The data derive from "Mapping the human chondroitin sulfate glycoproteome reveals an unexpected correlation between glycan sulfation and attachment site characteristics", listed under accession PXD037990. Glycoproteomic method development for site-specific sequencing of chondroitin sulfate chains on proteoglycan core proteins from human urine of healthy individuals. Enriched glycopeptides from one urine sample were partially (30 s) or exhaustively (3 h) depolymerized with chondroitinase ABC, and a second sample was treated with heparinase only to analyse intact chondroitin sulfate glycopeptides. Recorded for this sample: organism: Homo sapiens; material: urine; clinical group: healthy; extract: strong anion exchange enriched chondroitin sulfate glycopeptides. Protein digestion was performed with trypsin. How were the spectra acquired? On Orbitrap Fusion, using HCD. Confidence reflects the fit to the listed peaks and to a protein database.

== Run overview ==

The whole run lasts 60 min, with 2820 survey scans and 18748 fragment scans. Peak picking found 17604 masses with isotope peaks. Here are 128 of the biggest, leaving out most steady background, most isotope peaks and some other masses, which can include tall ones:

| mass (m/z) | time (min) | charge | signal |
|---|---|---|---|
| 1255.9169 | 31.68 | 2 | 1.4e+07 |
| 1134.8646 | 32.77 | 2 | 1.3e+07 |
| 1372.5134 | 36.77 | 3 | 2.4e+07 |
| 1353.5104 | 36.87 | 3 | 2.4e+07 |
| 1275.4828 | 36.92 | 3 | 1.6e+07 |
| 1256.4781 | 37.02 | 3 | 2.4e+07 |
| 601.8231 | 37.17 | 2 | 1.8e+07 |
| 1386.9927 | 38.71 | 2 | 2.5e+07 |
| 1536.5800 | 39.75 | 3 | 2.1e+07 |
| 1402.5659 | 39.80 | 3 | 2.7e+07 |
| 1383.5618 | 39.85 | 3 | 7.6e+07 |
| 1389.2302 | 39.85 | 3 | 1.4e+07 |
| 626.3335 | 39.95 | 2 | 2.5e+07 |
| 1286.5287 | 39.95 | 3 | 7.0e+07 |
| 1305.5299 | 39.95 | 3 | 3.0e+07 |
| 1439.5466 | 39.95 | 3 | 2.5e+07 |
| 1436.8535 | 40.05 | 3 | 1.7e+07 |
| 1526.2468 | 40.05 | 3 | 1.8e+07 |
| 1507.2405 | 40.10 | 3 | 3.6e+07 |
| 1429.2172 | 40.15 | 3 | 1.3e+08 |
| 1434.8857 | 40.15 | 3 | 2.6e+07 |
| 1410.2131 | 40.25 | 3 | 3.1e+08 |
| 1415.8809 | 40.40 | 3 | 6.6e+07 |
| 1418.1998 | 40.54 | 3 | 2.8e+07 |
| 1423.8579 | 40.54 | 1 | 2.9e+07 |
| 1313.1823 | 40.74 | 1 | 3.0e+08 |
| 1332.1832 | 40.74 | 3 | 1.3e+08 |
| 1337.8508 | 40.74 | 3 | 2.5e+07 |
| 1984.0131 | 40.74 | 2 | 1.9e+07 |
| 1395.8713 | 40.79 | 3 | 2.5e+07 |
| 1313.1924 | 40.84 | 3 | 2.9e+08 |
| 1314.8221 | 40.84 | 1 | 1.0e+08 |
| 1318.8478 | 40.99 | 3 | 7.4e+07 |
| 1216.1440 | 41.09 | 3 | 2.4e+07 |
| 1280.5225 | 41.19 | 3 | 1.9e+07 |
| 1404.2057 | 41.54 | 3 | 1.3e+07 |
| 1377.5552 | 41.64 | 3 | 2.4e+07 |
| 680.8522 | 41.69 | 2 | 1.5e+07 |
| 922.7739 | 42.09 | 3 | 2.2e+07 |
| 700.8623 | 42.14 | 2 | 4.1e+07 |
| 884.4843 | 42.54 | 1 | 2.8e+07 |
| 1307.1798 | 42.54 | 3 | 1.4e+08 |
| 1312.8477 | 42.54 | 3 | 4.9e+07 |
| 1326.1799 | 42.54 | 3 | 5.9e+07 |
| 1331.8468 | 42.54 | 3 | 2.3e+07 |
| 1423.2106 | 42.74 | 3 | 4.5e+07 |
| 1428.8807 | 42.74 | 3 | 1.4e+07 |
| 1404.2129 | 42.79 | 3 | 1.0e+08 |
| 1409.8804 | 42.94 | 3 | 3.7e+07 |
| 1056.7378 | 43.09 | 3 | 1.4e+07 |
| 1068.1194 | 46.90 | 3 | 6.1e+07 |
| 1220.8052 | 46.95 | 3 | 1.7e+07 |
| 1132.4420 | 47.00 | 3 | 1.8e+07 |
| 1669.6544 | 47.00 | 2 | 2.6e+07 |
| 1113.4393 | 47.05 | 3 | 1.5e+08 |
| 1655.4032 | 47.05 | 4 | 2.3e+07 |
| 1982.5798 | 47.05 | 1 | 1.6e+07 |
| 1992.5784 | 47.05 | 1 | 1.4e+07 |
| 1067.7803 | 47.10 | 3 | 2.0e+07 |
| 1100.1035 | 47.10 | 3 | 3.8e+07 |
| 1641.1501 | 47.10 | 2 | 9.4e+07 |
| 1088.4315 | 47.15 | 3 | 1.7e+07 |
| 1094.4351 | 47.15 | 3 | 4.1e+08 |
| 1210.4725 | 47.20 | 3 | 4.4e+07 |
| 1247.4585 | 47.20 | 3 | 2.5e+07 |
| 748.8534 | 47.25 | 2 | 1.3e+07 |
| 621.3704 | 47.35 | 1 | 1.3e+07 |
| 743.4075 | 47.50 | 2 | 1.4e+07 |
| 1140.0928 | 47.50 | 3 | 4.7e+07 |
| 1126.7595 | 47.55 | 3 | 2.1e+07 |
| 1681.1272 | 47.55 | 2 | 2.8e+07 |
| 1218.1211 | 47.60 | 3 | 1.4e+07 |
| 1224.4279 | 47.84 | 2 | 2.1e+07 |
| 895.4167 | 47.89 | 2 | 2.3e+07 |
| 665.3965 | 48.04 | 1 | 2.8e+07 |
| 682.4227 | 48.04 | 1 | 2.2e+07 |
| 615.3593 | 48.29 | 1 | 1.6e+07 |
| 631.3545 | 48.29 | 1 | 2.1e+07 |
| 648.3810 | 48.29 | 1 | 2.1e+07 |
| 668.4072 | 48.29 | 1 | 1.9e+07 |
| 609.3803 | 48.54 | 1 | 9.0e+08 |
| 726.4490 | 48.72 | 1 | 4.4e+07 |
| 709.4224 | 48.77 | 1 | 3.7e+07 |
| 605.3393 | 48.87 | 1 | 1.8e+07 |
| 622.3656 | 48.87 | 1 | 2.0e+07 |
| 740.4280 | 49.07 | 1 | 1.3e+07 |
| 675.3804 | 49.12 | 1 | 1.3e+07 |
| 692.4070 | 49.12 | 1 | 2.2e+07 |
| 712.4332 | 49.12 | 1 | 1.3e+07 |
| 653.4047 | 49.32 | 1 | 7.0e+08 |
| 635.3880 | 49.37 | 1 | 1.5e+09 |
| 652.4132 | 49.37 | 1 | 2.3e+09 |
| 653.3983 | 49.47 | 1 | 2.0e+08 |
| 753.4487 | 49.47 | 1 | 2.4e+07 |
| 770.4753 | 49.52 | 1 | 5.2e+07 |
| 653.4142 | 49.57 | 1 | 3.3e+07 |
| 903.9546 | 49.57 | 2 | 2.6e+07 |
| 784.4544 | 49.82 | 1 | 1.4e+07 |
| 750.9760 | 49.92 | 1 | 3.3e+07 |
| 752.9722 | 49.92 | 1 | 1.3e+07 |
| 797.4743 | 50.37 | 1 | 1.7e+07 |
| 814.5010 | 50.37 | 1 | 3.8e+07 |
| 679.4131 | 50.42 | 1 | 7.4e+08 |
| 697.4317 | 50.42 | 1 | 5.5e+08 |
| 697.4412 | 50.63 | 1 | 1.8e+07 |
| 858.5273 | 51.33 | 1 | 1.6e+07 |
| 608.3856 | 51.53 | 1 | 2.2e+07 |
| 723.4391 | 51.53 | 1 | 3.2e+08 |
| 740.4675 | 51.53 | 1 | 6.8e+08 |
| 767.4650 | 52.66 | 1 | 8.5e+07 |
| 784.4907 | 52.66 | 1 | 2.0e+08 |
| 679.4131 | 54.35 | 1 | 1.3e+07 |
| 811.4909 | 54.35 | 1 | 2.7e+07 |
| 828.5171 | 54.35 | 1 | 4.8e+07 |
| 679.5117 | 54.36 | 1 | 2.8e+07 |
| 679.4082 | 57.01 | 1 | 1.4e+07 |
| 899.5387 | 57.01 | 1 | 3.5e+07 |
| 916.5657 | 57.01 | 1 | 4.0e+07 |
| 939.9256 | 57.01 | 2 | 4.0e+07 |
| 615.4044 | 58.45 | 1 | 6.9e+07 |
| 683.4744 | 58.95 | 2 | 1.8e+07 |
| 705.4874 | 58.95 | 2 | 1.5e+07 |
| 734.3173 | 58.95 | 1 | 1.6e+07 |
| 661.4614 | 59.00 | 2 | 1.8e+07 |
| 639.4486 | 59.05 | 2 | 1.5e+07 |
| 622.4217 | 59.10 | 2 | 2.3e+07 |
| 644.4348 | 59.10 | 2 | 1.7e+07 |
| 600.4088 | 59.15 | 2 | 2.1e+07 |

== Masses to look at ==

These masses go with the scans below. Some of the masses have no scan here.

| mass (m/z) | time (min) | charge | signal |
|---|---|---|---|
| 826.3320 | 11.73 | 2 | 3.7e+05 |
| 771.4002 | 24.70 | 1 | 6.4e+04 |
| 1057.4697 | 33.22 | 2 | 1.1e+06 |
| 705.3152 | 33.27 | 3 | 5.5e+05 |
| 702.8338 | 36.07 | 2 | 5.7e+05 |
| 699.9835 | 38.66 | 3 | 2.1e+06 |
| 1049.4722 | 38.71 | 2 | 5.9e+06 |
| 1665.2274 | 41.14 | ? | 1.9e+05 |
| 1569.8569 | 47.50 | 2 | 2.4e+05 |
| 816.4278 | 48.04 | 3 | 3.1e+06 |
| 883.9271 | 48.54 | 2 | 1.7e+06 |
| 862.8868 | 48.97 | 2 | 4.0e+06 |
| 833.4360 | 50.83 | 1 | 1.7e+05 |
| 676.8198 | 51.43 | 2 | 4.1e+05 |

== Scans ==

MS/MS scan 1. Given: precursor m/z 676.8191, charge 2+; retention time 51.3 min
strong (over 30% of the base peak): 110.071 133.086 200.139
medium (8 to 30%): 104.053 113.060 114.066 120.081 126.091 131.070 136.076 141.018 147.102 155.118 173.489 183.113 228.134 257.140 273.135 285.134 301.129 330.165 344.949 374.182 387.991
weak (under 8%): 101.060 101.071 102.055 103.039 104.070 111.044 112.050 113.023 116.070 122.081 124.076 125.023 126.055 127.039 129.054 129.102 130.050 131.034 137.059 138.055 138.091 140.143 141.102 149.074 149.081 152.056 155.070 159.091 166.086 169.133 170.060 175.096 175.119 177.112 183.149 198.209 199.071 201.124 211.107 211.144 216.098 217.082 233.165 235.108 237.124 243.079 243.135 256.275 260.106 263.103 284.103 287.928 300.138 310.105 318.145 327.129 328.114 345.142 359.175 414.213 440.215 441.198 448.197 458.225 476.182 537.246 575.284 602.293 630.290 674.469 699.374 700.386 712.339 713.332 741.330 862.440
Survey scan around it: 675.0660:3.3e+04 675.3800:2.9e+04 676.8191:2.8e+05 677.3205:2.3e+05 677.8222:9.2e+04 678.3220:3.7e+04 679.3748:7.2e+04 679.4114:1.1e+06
Top hit: NLMQSEIYHFA - 0.45
Fragment assignments: 237.124 = y2 +FA; 374.182 = y3 +H; 537.246 = y4 +Y; 228.134 = b2 +NL; 359.175 = b3 +M; 211.107 = b2-NH3; 200.139 = a2; 327.129 = QSE-H2O internal; 330.165 = SEI internal; 345.142 = QSE internal; 414.213 = IYH internal; 448.197 = YHF internal; 458.225 = QSEI internal; 476.182 = MQSE internal; 101.071 = imm. Q; 102.055 = imm. E; 104.053 = imm. M; 110.071 = imm. H; 120.081 = imm. F; 136.076 = imm. Y

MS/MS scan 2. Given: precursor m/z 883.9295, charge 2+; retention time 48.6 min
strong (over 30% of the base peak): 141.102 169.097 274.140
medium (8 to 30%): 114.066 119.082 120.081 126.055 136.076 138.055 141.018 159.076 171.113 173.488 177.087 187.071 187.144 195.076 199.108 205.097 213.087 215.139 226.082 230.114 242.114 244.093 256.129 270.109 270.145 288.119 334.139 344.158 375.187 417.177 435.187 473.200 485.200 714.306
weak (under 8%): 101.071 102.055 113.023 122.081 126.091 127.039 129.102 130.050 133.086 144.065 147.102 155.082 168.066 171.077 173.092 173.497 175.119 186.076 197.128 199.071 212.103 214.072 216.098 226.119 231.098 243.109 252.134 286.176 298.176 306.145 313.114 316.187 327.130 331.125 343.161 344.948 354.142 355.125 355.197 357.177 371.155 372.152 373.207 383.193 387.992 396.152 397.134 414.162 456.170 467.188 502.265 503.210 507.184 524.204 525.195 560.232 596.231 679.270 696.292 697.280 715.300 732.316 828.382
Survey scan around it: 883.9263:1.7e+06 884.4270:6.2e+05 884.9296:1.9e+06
Top hit: TQNESTAIFGETITPAS - 0.99
Fragment assignments: 177.087 = y2 +AS; 274.140 = y3 +P; 375.187 = y4 +T; 230.114 = b2 +TQ; 344.158 = b3 +N; 473.200 = b4 +E; 560.232 = b5 +S; 732.316 = b7 +TA; 159.076 = y2-H2O; 256.129 = y3-H2O; 357.177 = y4-H2O; 212.103 = b2-H2O; 213.087 = b2-NH3; 327.130 = b3-NH3; 456.170 = b4-NH3; 714.306 = b7-H2O; 828.382 = b8-NH3; 252.134 = TPA-H2O internal; 270.109 = GET-H2O internal; 270.145 = TPA internal; 286.176 = TAI internal; 288.119 = GET internal; 298.176 = TIT-H2O internal; 313.114 = NES-H2O internal; 316.187 = TIT internal; 331.125 = NES internal; 334.139 = FGE internal; 354.142 = QNE-H2O internal; 372.152 = QNE internal; 373.207 = STAI internal; 435.187 = FGET internal; 101.071 = imm. Q; 102.055 = imm. E; 120.081 = imm. F

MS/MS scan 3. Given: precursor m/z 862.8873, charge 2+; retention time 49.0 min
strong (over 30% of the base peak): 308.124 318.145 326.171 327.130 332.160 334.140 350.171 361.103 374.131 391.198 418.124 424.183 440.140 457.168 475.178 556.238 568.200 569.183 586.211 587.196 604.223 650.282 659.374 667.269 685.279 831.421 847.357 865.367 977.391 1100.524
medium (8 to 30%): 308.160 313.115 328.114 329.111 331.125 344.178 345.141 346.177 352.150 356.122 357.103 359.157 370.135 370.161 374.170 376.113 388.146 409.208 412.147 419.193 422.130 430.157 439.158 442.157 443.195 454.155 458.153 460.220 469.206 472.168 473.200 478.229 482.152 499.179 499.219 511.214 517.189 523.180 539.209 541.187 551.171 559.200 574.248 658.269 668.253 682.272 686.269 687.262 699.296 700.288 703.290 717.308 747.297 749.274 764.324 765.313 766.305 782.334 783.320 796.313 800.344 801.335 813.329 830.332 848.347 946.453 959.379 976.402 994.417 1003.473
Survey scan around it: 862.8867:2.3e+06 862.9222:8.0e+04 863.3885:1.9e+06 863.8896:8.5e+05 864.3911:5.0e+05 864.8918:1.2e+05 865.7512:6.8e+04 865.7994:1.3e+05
Top hit: YQVSGDNTELTFTSY - 0.99
Fragment assignments: 370.161 = y3 +TSY; 391.198 = b3 +YQV; 478.229 = b4 +S; 650.282 = b6 +GD; 764.324 = b7 +N; 865.367 = b8 +T; 994.417 = b9 +E; 352.150 = y3-H2O; 499.219 = y4-H2O; 374.170 = b3-NH3; 460.220 = b4-H2O; 747.297 = b7-NH3; 847.357 = b8-H2O; 848.347 = b8-NH3; 976.402 = b9-H2O; 977.391 = b9-NH3

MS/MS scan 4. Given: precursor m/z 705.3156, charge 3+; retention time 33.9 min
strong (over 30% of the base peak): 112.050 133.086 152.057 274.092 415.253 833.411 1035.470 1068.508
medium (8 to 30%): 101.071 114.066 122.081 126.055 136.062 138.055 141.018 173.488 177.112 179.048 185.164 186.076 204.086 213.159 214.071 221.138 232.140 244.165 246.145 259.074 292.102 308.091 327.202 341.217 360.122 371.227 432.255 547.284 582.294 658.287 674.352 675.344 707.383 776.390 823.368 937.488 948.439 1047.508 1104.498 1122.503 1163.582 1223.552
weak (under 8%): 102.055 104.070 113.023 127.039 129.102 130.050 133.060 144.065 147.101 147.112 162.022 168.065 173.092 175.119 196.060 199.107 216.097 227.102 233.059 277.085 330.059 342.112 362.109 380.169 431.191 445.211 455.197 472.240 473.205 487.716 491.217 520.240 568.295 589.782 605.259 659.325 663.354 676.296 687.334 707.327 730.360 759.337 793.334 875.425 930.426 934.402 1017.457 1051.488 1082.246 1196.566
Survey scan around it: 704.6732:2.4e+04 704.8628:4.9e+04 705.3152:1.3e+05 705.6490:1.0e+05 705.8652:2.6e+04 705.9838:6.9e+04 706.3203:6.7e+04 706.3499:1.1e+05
Top hit: EM(+15.99)TLNATNTSSDGTQDSIGR - 0.99
Fragment assignments: 175.119 = y1 +R; 232.140 = y2 +G; 432.255 = y4 +SI; 547.284 = y5 +D; 675.344 = y6 +Q; 776.390 = y7 +T; 833.411 = y8 +G; 948.439 = y9 +D; 1035.470 = y10 +S; 1122.503 = y11 +S; 1223.552 = y12 +T; 277.085 = b2 +EM(+15.99); 491.217 = b4 +TL; 605.259 = b5 +N; 676.296 = b6 +A; 930.426 = y9-H2O; 1017.457 = y10-H2O; 1104.498 = y11-H2O; 259.074 = b2-H2O; 360.122 = b3-H2O; 473.205 = b4-H2O; 658.287 = b6-H2O; 759.337 = b7-H2O; 102.055 = a1; 101.071 = imm. Q

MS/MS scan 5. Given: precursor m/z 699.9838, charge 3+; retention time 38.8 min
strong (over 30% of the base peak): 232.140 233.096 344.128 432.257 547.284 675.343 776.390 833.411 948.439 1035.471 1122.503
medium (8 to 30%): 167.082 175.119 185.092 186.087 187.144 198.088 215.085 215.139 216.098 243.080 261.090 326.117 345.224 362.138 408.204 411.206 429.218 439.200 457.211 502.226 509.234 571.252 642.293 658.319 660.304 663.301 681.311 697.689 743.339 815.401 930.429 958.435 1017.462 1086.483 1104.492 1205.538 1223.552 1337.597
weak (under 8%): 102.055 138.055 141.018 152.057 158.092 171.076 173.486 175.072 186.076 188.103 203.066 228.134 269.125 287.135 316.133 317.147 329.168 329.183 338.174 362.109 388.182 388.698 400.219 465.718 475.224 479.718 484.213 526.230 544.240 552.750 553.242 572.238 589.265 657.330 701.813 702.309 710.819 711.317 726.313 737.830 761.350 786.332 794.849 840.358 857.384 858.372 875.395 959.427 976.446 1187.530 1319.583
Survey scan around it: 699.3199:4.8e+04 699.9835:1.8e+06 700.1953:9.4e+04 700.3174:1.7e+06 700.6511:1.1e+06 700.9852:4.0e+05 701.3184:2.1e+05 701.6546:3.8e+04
Compared with scan 4, the neutral mass is about 16.00 Da lighter. The peaks in common include scan 4's y5, y6, y7, y8, y9, y10, y11 and y12. Moved by the same mass: scan 4's b2 to 261.090, b4 to 475.224, b5 to 589.265, b6 to 660.304.
Top hit: EMTLNATNTSSDGTQDSIGR - 0.99
Fragment assignments: 175.119 = y1 +R; 232.140 = y2 +G; 345.224 = y3 +I; 432.257 = y4 +S; 547.284 = y5 +D; 675.343 = y6 +Q; 338.174 = y6(2+); 776.390 = y7 +T; 388.698 = y7(2+); 833.411 = y8 +G; 948.439 = y9 +D; 1035.471 = y10 +S; 1122.503 = y11 +S; 1223.552 = y12 +T; 1337.597 = y13 +N; 261.090 = b2 +EM; 362.138 = b3 +T; 475.224 = b4 +L; 589.265 = b5 +N; 660.304 = b6 +A; 761.350 = b7 +T; 875.395 = b8 +N; 976.446 = b9 +T; 158.092 = y1-NH3; 657.330 = y6-H2O; 658.319 = y6-NH3; 329.168 = y6-H2O(2+); 815.401 = y8-H2O; 408.204 = y8-H2O(2+); 930.429 = y9-H2O; 465.718 = y9-H2O(2+); 1017.462 = y10-H2O; 509.234 = y10-H2O(2+); 1104.492 = y11-H2O; 552.750 = y11-H2O(2+); 553.242 = y11-NH3(2+); 1205.538 = y12-H2O; 1319.583 = y13-H2O; 710.819 = y14-H2O(2+); 711.317 = y14-NH3(2+); 243.080 = b2-H2O; 344.128 = b3-H2O; 457.211 = b4-H2O; 571.252 = b5-H2O; 572.238 = b5-NH3; 642.293 = b6-H2O; 743.339 = b7-H2O; 857.384 = b8-H2O; 858.372 = b8-NH3; 958.435 = b9-H2O; 102.055 = a1; 233.096 = a2; 175.072 = SS internal; 186.087 = NA internal; 187.144 = TL-CO internal; 188.103 = TN-CO internal; 198.088 = TN-H2O internal; 203.066 = SD internal; 215.139 = TL internal; 216.098 = TN internal; 228.134 = LN internal; 269.125 = NAT-H2O internal; 287.135 = NAT internal; 317.147 = TNT internal; 329.183 = TLN internal; 388.182 = ATNT internal; 400.219 = TLNA internal

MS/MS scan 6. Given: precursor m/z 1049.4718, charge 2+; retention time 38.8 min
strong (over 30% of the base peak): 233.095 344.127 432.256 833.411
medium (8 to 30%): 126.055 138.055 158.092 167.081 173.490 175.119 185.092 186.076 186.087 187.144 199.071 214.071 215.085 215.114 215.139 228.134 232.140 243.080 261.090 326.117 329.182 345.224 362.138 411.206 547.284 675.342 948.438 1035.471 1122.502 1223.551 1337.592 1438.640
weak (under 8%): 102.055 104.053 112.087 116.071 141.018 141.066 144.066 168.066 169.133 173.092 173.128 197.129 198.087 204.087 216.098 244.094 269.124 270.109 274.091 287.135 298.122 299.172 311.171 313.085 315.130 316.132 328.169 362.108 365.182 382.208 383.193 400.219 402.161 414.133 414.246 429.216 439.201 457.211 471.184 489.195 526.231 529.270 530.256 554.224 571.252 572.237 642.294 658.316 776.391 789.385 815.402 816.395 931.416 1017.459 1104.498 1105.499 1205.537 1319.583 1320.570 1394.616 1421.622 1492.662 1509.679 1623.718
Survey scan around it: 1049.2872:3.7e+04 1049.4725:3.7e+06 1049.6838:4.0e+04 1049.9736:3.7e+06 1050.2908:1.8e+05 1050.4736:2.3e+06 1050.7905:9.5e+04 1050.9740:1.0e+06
The same neutral mass as scan 5, at another charge and at about the same time. The peaks in common include scan 5's y6, y7, y8, y9, y10, y11, y12 and y13.
Top hit: EMTLNATNTSSDGTQDSIGR - 0.99
Fragment assignments: 175.119 = y1 +R; 232.140 = y2 +G; 345.224 = y3 +I; 432.256 = y4 +S; 547.284 = y5 +D; 675.342 = y6 +Q; 776.391 = y7 +T; 833.411 = y8 +G; 948.438 = y9 +D; 1035.471 = y10 +S; 1122.502 = y11 +S; 1223.551 = y12 +T; 1337.592 = y13 +N; 1438.640 = y14 +T; 1509.679 = y15 +A; 1623.718 = y16 +N; 261.090 = b2 +EM; 362.138 = b3 +T; 158.092 = y1-NH3; 215.114 = y2-NH3; 414.246 = y4-H2O; 529.270 = y5-H2O; 530.256 = y5-NH3; 658.316 = y6-NH3; 815.402 = y8-H2O; 931.416 = y9-NH3; 1017.459 = y10-H2O; 1104.498 = y11-H2O; 1205.537 = y12-H2O; 1319.583 = y13-H2O; 1320.570 = y13-NH3; 1421.622 = y14-NH3; 1492.662 = y15-NH3; 243.080 = b2-H2O; 344.127 = b3-H2O; 457.211 = b4-H2O; 571.252 = b5-H2O; 572.237 = b5-NH3; 642.294 = b6-H2O; 102.055 = a1; 233.095 = a2; 173.092 = AT internal; 186.087 = NA internal; 187.144 = TL-CO internal; 197.129 = TL-H2O internal; 198.087 = TN-H2O internal; 215.139 = TL internal; 216.098 = TN internal; 228.134 = LN internal; 244.094 = QD internal; 269.124 = NAT-H2O internal; 287.135 = NAT internal; 299.172 = LNA internal; 311.171 = TLN-H2O internal; 329.182 = TLN internal; 400.219 = TLNA internal; 402.161 = DGTQ internal; 104.053 = imm. M; 112.087 = imm. R-NH3; 1105.499 = y11-H2O isotope

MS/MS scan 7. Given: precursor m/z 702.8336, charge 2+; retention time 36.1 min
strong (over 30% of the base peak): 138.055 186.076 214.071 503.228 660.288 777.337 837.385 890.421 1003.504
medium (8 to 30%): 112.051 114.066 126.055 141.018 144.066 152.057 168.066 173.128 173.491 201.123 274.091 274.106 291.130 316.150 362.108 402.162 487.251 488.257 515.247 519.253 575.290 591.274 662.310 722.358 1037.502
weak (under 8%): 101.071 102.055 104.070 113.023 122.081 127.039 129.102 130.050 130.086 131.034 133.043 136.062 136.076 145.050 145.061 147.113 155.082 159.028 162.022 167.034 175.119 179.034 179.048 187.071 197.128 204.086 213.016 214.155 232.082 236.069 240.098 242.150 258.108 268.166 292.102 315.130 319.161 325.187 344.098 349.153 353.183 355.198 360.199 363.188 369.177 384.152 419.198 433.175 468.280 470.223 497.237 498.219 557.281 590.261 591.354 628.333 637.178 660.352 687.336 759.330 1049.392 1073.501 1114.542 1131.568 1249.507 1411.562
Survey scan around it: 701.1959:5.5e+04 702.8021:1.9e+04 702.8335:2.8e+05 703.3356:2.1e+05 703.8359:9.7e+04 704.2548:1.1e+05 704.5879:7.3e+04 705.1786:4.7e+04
Top hit: SGEQLIDASGQGDK - 0.99
Fragment assignments: 147.113 = y1 +K; 319.161 = y3 +GD; 591.274 = y6 +SGQ; 662.310 = y7 +A; 777.337 = y8 +D; 890.421 = y9 +I; 1003.504 = y10 +L; 1131.568 = y11 +Q; 145.061 = b2 +SG; 274.106 = b3 +E; 402.162 = b4 +Q; 515.247 = b5 +L; 628.333 = b6 +I; 129.102 = y1-H2O; 130.086 = y1-NH3; 759.330 = y8-H2O; 1114.542 = y11-NH3; 557.281 = y11-H2O(2+); 384.152 = b4-H2O; 497.237 = b5-H2O; 498.219 = b5-NH3; 487.251 = a5; 315.130 = GEQ internal; 101.071 = imm. Q; 102.055 = imm. E

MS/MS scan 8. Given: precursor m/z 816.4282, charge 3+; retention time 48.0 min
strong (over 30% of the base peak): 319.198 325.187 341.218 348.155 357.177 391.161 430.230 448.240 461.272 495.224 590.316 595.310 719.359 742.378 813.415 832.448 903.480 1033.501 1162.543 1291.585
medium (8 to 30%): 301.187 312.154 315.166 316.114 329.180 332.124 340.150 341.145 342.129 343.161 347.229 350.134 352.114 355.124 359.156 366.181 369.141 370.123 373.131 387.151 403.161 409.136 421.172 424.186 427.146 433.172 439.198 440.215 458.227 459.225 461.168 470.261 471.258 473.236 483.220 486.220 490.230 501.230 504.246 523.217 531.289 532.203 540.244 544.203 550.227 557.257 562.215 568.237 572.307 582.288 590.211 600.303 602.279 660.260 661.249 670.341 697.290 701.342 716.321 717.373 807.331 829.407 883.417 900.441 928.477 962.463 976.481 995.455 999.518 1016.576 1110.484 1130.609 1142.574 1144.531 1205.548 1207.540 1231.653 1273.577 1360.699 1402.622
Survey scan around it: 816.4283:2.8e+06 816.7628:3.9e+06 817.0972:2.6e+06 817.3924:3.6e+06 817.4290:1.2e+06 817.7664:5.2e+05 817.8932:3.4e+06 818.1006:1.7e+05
Top hit: LINEFVGGEKETNLALEENISK - 0.99
Fragment assignments: 347.229 = y3 +ISK; 461.272 = y4 +N; 590.316 = y5 +E; 719.359 = y6 +E; 832.448 = y7 +L; 903.480 = y8 +A; 1016.576 = y9 +L; 1130.609 = y10 +N; 1231.653 = y11 +T; 1360.699 = y12 +E; 341.218 = b3 +LIN; 470.261 = b4 +E; 572.307 = y5-H2O; 701.342 = y6-H2O; 600.303 = b5-NH3; 813.415 = b8-NH3; 1142.574 = b21-NH3(2+); 315.166 = GEK internal; 343.161 = VGGE internal; 357.177 = INE internal; 391.161 = NEF internal; 458.227 = ETNL internal; 473.236 = KETN internal; 486.220 = LEEN internal; 490.230 = NEFV internal; 504.246 = INEF internal

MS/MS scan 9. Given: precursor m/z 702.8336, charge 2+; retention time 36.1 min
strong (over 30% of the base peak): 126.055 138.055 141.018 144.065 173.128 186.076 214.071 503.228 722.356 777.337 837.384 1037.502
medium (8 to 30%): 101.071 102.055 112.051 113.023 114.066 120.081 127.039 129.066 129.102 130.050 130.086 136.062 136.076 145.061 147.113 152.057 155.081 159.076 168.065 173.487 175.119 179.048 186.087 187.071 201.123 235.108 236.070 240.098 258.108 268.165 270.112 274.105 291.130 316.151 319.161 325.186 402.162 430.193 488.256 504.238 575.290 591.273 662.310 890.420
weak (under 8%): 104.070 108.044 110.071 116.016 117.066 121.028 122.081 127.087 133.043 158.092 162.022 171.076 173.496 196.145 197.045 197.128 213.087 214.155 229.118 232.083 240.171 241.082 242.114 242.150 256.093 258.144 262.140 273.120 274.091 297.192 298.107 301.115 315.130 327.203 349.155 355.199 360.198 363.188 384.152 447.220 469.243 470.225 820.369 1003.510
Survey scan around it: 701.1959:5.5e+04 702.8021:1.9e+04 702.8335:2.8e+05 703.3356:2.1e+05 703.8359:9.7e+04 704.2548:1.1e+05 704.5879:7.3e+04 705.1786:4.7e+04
The same precursor as scan 7 and at about the same time. Shared peaks include scan 7's b4, y1, y3, y6, y7, y8, y9 and y10.
Top hit: SGEQLIDASGQGDK - 0.99
Fragment assignments: 147.113 = y1 +K; 262.140 = y2 +D; 319.161 = y3 +G; 447.220 = y4 +Q; 504.238 = y5 +G; 591.273 = y6 +S; 662.310 = y7 +A; 777.337 = y8 +D; 890.420 = y9 +I; 1003.510 = y10 +L; 145.061 = b2 +SG; 274.105 = b3 +E; 402.162 = b4 +Q; 129.102 = y1-H2O; 130.086 = y1-NH3; 430.193 = y4-NH3; 256.093 = b3-H2O; 384.152 = b4-H2O; 117.066 = a2; 101.071 = imm. Q; 102.055 = imm. E

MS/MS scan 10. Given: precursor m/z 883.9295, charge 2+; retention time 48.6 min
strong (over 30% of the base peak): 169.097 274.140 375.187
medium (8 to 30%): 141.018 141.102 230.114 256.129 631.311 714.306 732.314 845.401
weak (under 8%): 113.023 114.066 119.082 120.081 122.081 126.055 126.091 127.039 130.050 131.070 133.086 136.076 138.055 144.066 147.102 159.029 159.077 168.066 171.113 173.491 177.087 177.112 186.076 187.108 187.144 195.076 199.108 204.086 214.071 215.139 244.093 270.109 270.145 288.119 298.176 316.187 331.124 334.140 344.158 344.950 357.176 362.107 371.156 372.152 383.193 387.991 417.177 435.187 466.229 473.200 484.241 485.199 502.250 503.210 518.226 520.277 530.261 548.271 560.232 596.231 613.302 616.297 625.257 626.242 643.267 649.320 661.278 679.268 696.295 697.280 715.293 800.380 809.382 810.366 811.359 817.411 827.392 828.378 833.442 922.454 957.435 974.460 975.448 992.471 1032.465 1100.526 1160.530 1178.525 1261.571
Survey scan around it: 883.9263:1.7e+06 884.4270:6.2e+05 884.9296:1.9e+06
Same precursor as scan 2 and at about the same time. Shared peaks include that scan's b2, b3, b4, b5, b7, y2, y3 and y4.
Top hit: TQNESTAIFGETITPAS - 0.99
Fragment assignments: 177.087 = y2 +AS; 274.140 = y3 +P; 375.187 = y4 +T; 922.454 = y9; 230.114 = b2 +TQ; 344.158 = b3 +N; 473.200 = b4 +E; 560.232 = b5 +S; 661.278 = b6 +T; 732.314 = b7 +A; 845.401 = b8 +I; 992.471 = b9 +F; 1178.525 = b11 +GE; 159.077 = y2-H2O; 256.129 = y3-H2O; 357.176 = y4-H2O; 643.267 = b6-H2O; 714.306 = b7-H2O; 715.293 = b7-NH3; 827.392 = b8-H2O; 828.378 = b8-NH3; 974.460 = b9-H2O; 975.448 = b9-NH3; 1032.465 = b10-NH3; 1160.530 = b11-H2O; 1261.571 = b12-H2O; 141.102 = PA-CO internal; 169.097 = PA internal; 171.113 = TP-CO internal; 187.144 = TI-CO internal; 199.108 = TP internal; 215.139 = TI internal; 244.093 = NE internal; 270.109 = GET-H2O internal; 270.145 = TPA internal; 288.119 = GET internal; 298.176 = TIT-H2O internal; 316.187 = TIT internal; 331.124 = NES internal; 334.140 = FGE internal; 372.152 = QNE internal; 435.187 = FGET internal; 120.081 = imm. F

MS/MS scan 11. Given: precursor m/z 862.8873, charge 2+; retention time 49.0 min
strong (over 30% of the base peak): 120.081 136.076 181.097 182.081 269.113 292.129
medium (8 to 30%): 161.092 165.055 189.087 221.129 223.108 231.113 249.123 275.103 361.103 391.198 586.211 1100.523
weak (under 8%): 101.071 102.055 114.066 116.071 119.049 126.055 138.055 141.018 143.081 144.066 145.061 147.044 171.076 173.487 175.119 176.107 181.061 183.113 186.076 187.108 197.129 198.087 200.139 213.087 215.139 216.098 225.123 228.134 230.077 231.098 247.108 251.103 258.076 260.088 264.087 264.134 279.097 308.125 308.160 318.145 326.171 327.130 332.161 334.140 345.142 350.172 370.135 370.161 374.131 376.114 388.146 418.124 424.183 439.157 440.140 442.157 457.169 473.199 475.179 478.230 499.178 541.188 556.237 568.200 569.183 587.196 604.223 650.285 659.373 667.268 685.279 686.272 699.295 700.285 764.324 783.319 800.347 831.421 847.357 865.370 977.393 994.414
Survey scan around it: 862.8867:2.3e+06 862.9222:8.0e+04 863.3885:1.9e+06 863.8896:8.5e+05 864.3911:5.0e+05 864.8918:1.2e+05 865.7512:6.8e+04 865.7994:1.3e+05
The same precursor as scan 3 and at about the same time. Recurring here: scan 3's b3, b4, b6, b7, b8, b9 and y3.
Top hit: YQVSGDNTELTFTSY - 0.99
Fragment assignments: 182.081 = y1 +Y; 269.113 = y2 +S; 370.161 = y3 +T; 292.129 = b2 +YQ; 391.198 = b3 +V; 478.230 = b4 +S; 650.285 = b6 +GD; 764.324 = b7 +N; 865.370 = b8 +T; 994.414 = b9 +E; 251.103 = y2-H2O; 275.103 = b2-NH3; 847.357 = b8-H2O; 977.393 = b9-NH3; 264.134 = a2; 145.061 = SG internal; 161.092 = TS-CO internal; 171.076 = TS-H2O internal; 187.108 = VS internal; 189.087 = TS internal; 197.129 = LT-H2O internal; 198.087 = NT-H2O internal; 200.139 = QV-CO internal; 213.087 = TE-H2O internal; 215.139 = LT internal; 216.098 = NT internal; 221.129 = TF-CO internal; 228.134 = QV internal; 230.077 = DN internal; 231.098 = TE internal; 231.113 = TF-H2O internal; 249.123 = TF internal; 260.088 = SGD internal; 327.130 = NTE-H2O internal; 332.161 = TFT-H2O internal; 345.142 = NTE internal; 350.172 = TFT internal; 374.131 = SGDN internal; 388.146 = GDNT internal; 101.071 = imm. Q; 102.055 = imm. E; 120.081 = imm. F; 136.076 = imm. Y

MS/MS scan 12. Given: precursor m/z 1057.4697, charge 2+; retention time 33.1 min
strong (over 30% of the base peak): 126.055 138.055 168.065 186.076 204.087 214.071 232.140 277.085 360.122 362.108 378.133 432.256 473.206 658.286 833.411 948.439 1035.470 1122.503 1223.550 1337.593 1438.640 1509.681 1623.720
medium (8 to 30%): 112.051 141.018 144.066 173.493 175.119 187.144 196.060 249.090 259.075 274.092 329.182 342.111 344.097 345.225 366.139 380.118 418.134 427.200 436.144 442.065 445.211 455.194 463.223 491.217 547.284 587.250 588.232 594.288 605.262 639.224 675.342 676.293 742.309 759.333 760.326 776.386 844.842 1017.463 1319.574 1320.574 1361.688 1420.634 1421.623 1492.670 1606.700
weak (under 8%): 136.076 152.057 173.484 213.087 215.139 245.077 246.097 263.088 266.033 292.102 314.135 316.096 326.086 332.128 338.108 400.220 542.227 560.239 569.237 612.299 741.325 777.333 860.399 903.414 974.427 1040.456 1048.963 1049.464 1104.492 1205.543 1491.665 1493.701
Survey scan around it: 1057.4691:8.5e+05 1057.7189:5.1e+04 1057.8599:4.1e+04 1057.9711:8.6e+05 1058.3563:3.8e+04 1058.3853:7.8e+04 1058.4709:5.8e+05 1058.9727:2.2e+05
Same neutral mass as scan 4, at another charge. Shared peaks include scan 4's y5, y6, y7, y8, y9, y10, y11 and y12.
Top hit: EM(+15.99)TLNATNTSSDGTQDSIGR - 0.99
Fragment assignments: 175.119 = y1 +R; 232.140 = y2 +G; 345.225 = y3 +I; 432.256 = y4 +S; 547.284 = y5 +D; 675.342 = y6 +Q; 776.386 = y7 +T; 833.411 = y8 +G; 948.439 = y9 +D; 1035.470 = y10 +S; 1122.503 = y11 +S; 1223.550 = y12 +T; 1337.593 = y13 +N; 1438.640 = y14 +T; 1509.681 = y15 +A; 1623.720 = y16 +N; 277.085 = b2 +EM(+15.99); 378.133 = b3 +T; 491.217 = b4 +L; 605.262 = b5 +N; 676.293 = b6 +A; 1017.463 = y10-H2O; 1104.492 = y11-H2O; 1205.543 = y12-H2O; 1319.574 = y13-H2O; 1320.574 = y13-NH3; 1420.634 = y14-H2O; 1421.623 = y14-NH3; 1491.665 = y15-H2O; 1606.700 = y16-NH3; 860.399 = y17-NH3(2+); 213.087 = b2-CH4SO; 259.075 = b2-H2O; 314.135 = b3-CH4SO; 360.122 = b3-H2O; 473.206 = b4-H2O; 587.250 = b5-H2O; 588.232 = b5-NH3; 612.299 = b6-CH4SO; 658.286 = b6-H2O; 759.333 = b7-H2O; 760.326 = b7-NH3; 974.427 = b9-H2O; 249.090 = a2; 463.223 = a4; 1048.963 = precursor-NH3(2+); 187.144 = TL-CO internal; 215.139 = TL internal; 329.182 = TLN internal; 400.220 = TLNA internal; 1049.464 = precursor-NH3(2+) isotope; 1492.670 = y15-H2O isotope

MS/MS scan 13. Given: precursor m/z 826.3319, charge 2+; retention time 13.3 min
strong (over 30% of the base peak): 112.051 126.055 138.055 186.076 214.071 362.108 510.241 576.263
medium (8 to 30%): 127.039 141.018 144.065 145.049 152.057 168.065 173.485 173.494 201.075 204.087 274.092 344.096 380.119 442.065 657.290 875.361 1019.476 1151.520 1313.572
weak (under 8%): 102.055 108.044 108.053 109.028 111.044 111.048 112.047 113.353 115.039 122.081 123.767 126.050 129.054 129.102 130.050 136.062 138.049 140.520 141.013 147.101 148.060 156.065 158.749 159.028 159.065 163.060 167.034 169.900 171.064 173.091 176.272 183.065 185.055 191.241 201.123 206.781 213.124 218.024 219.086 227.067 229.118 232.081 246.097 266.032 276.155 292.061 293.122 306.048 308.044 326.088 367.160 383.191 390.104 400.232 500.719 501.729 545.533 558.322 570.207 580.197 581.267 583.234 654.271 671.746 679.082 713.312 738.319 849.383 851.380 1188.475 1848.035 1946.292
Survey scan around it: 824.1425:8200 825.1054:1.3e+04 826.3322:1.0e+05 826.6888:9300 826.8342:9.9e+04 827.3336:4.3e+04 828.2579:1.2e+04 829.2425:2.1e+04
Top hit: no reliable match

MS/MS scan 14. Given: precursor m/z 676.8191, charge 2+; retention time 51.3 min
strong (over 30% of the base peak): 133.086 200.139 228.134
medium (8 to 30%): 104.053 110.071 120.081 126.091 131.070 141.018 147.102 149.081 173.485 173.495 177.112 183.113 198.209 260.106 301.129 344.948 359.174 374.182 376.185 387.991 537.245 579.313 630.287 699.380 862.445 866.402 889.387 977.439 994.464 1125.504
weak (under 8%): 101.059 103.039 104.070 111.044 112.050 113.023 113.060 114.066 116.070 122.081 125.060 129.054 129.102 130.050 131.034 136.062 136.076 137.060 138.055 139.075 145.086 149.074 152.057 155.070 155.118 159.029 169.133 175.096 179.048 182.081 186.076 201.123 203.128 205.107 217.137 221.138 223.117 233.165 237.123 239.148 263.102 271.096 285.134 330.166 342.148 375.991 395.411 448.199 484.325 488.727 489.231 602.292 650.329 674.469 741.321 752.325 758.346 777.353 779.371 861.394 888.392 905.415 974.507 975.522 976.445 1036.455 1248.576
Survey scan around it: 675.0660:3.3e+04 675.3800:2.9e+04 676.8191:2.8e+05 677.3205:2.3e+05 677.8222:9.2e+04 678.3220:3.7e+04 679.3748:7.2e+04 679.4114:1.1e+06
Top hit: NLMQSEIYHFA - 0.99
Fragment assignments: 237.123 = y2 +FA; 374.182 = y3 +H; 537.245 = y4 +Y; 650.329 = y5 +I; 779.371 = y6 +E; 866.402 = y7 +S; 994.464 = y8 +Q; 1125.504 = y9 +M; 228.134 = b2 +NL; 359.174 = b3 +M; 976.445 = y8-H2O; 977.439 = y8-NH3; 488.727 = y8-H2O(2+); 342.148 = b3-NH3; 200.139 = a2; 260.106 = MQ internal; 285.134 = HF internal; 301.129 = YH internal; 330.166 = SEI internal; 448.199 = YHF internal; 104.053 = imm. M; 110.071 = imm. H; 120.081 = imm. F; 136.076 = imm. Y; 489.231 = y8-H2O(2+) isotope

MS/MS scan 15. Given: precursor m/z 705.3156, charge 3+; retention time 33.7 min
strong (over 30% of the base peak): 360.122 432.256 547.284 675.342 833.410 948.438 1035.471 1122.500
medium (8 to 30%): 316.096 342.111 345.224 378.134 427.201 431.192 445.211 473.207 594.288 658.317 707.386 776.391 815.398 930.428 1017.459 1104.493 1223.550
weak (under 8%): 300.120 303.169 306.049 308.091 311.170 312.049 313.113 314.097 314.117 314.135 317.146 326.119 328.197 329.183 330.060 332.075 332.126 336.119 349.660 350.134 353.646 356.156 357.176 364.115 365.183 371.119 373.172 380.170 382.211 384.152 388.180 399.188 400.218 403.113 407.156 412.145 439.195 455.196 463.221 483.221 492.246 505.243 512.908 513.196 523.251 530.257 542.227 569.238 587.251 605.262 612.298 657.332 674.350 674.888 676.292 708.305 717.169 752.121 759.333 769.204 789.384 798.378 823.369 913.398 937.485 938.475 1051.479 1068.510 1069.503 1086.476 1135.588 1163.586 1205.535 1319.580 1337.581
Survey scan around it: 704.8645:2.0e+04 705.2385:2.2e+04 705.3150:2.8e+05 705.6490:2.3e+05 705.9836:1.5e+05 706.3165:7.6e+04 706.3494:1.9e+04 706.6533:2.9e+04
Same precursor as scan 4 and at about the same time. The peaks in common include that scan's y5, y6, y7, y8, y9, y10, y11 and y12.
Top hit: EM(+15.99)TLNATNTSSDGTQDSIGR - 0.99
Fragment assignments: 345.224 = y3 +IGR; 432.256 = y4 +S; 547.284 = y5 +D; 675.342 = y6 +Q; 776.391 = y7 +T; 833.410 = y8 +G; 948.438 = y9 +D; 1035.471 = y10 +S; 1122.500 = y11 +S; 1223.550 = y12 +T; 1337.581 = y13 +N; 378.134 = b3 +EM(+15.99)T; 605.262 = b5 +LN; 676.292 = b6 +A; 328.197 = y3-NH3; 530.257 = y5-NH3; 657.332 = y6-H2O; 658.317 = y6-NH3; 815.398 = y8-H2O; 930.428 = y9-H2O; 1017.459 = y10-H2O; 1104.493 = y11-H2O; 1205.535 = y12-H2O; 1319.580 = y13-H2O; 314.135 = b3-CH4SO; 360.122 = b3-H2O; 473.207 = b4-H2O; 587.251 = b5-H2O; 612.298 = b6-CH4SO; 759.333 = b7-H2O; 350.134 = a3; 311.170 = TLN-H2O internal; 317.146 = TNT internal; 329.183 = TLN internal; 373.172 = DSIG internal; 388.180 = ATNT internal; 400.218 = TLNA internal

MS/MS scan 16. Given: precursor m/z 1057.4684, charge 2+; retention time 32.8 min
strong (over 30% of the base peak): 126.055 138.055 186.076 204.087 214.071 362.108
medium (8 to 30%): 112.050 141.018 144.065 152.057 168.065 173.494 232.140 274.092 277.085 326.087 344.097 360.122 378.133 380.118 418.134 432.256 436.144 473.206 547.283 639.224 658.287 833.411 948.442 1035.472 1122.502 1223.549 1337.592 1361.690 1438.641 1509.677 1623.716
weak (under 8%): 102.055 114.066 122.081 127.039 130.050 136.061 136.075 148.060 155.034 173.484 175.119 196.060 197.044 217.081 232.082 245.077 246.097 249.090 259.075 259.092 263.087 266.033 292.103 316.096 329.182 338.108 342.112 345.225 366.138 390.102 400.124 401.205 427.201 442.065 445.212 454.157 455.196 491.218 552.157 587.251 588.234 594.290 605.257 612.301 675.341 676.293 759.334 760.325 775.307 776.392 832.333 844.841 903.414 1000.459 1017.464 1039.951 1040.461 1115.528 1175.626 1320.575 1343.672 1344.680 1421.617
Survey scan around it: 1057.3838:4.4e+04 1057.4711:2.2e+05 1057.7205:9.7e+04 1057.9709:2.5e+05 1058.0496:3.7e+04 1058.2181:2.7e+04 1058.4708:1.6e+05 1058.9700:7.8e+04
Same precursor as scan 12 and at about the same time. Recurring here: scan 12's y9, y10, y11, y12, y13, y14, y15 and y16.
Top hit: EM(+15.99)TLNATNTSSDGTQDSIGR - 0.99
Fragment assignments: 175.119 = y1 +R; 232.140 = y2 +G; 345.225 = y3 +I; 432.256 = y4 +S; 547.283 = y5 +D; 675.341 = y6 +Q; 776.392 = y7 +T; 833.411 = y8 +G; 948.442 = y9 +D; 1035.472 = y10 +S; 1122.502 = y11 +S; 1223.549 = y12 +T; 1337.592 = y13 +N; 1438.641 = y14 +T; 1509.677 = y15 +A; 1623.716 = y16 +N; 277.085 = b2 +EM(+15.99); 378.133 = b3 +T; 491.218 = b4 +L; 605.257 = b5 +N; 676.293 = b6 +A; 1017.464 = y10-H2O; 1320.575 = y13-NH3; 1421.617 = y14-NH3; 259.075 = b2-H2O; 360.122 = b3-H2O; 473.206 = b4-H2O; 587.251 = b5-H2O; 588.234 = b5-NH3; 612.301 = b6-CH4SO; 658.287 = b6-H2O; 759.334 = b7-H2O; 102.055 = a1; 249.090 = a2; 329.182 = TLN internal

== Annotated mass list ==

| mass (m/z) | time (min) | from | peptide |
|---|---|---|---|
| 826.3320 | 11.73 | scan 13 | unlabelled |
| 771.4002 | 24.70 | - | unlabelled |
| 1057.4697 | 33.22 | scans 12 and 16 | EM(+15.99)TLNATNTSSDGTQDSIGR |
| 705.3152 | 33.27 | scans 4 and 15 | EM(+15.99)TLNATNTSSDGTQDSIGR |
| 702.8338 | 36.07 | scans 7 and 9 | SGEQLIDASGQGDK |
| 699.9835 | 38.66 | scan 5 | EMTLNATNTSSDGTQDSIGR |
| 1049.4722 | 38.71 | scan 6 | EMTLNATNTSSDGTQDSIGR |
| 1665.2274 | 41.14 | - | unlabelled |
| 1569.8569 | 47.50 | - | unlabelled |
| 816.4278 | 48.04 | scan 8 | LINEFVGGEKETNLALEENISK |
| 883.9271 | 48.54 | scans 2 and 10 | TQNESTAIFGETITPAS |
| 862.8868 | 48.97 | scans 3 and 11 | YQVSGDNTELTFTSY |
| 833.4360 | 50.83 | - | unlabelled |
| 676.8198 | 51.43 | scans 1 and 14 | NLMQSEIYHFA |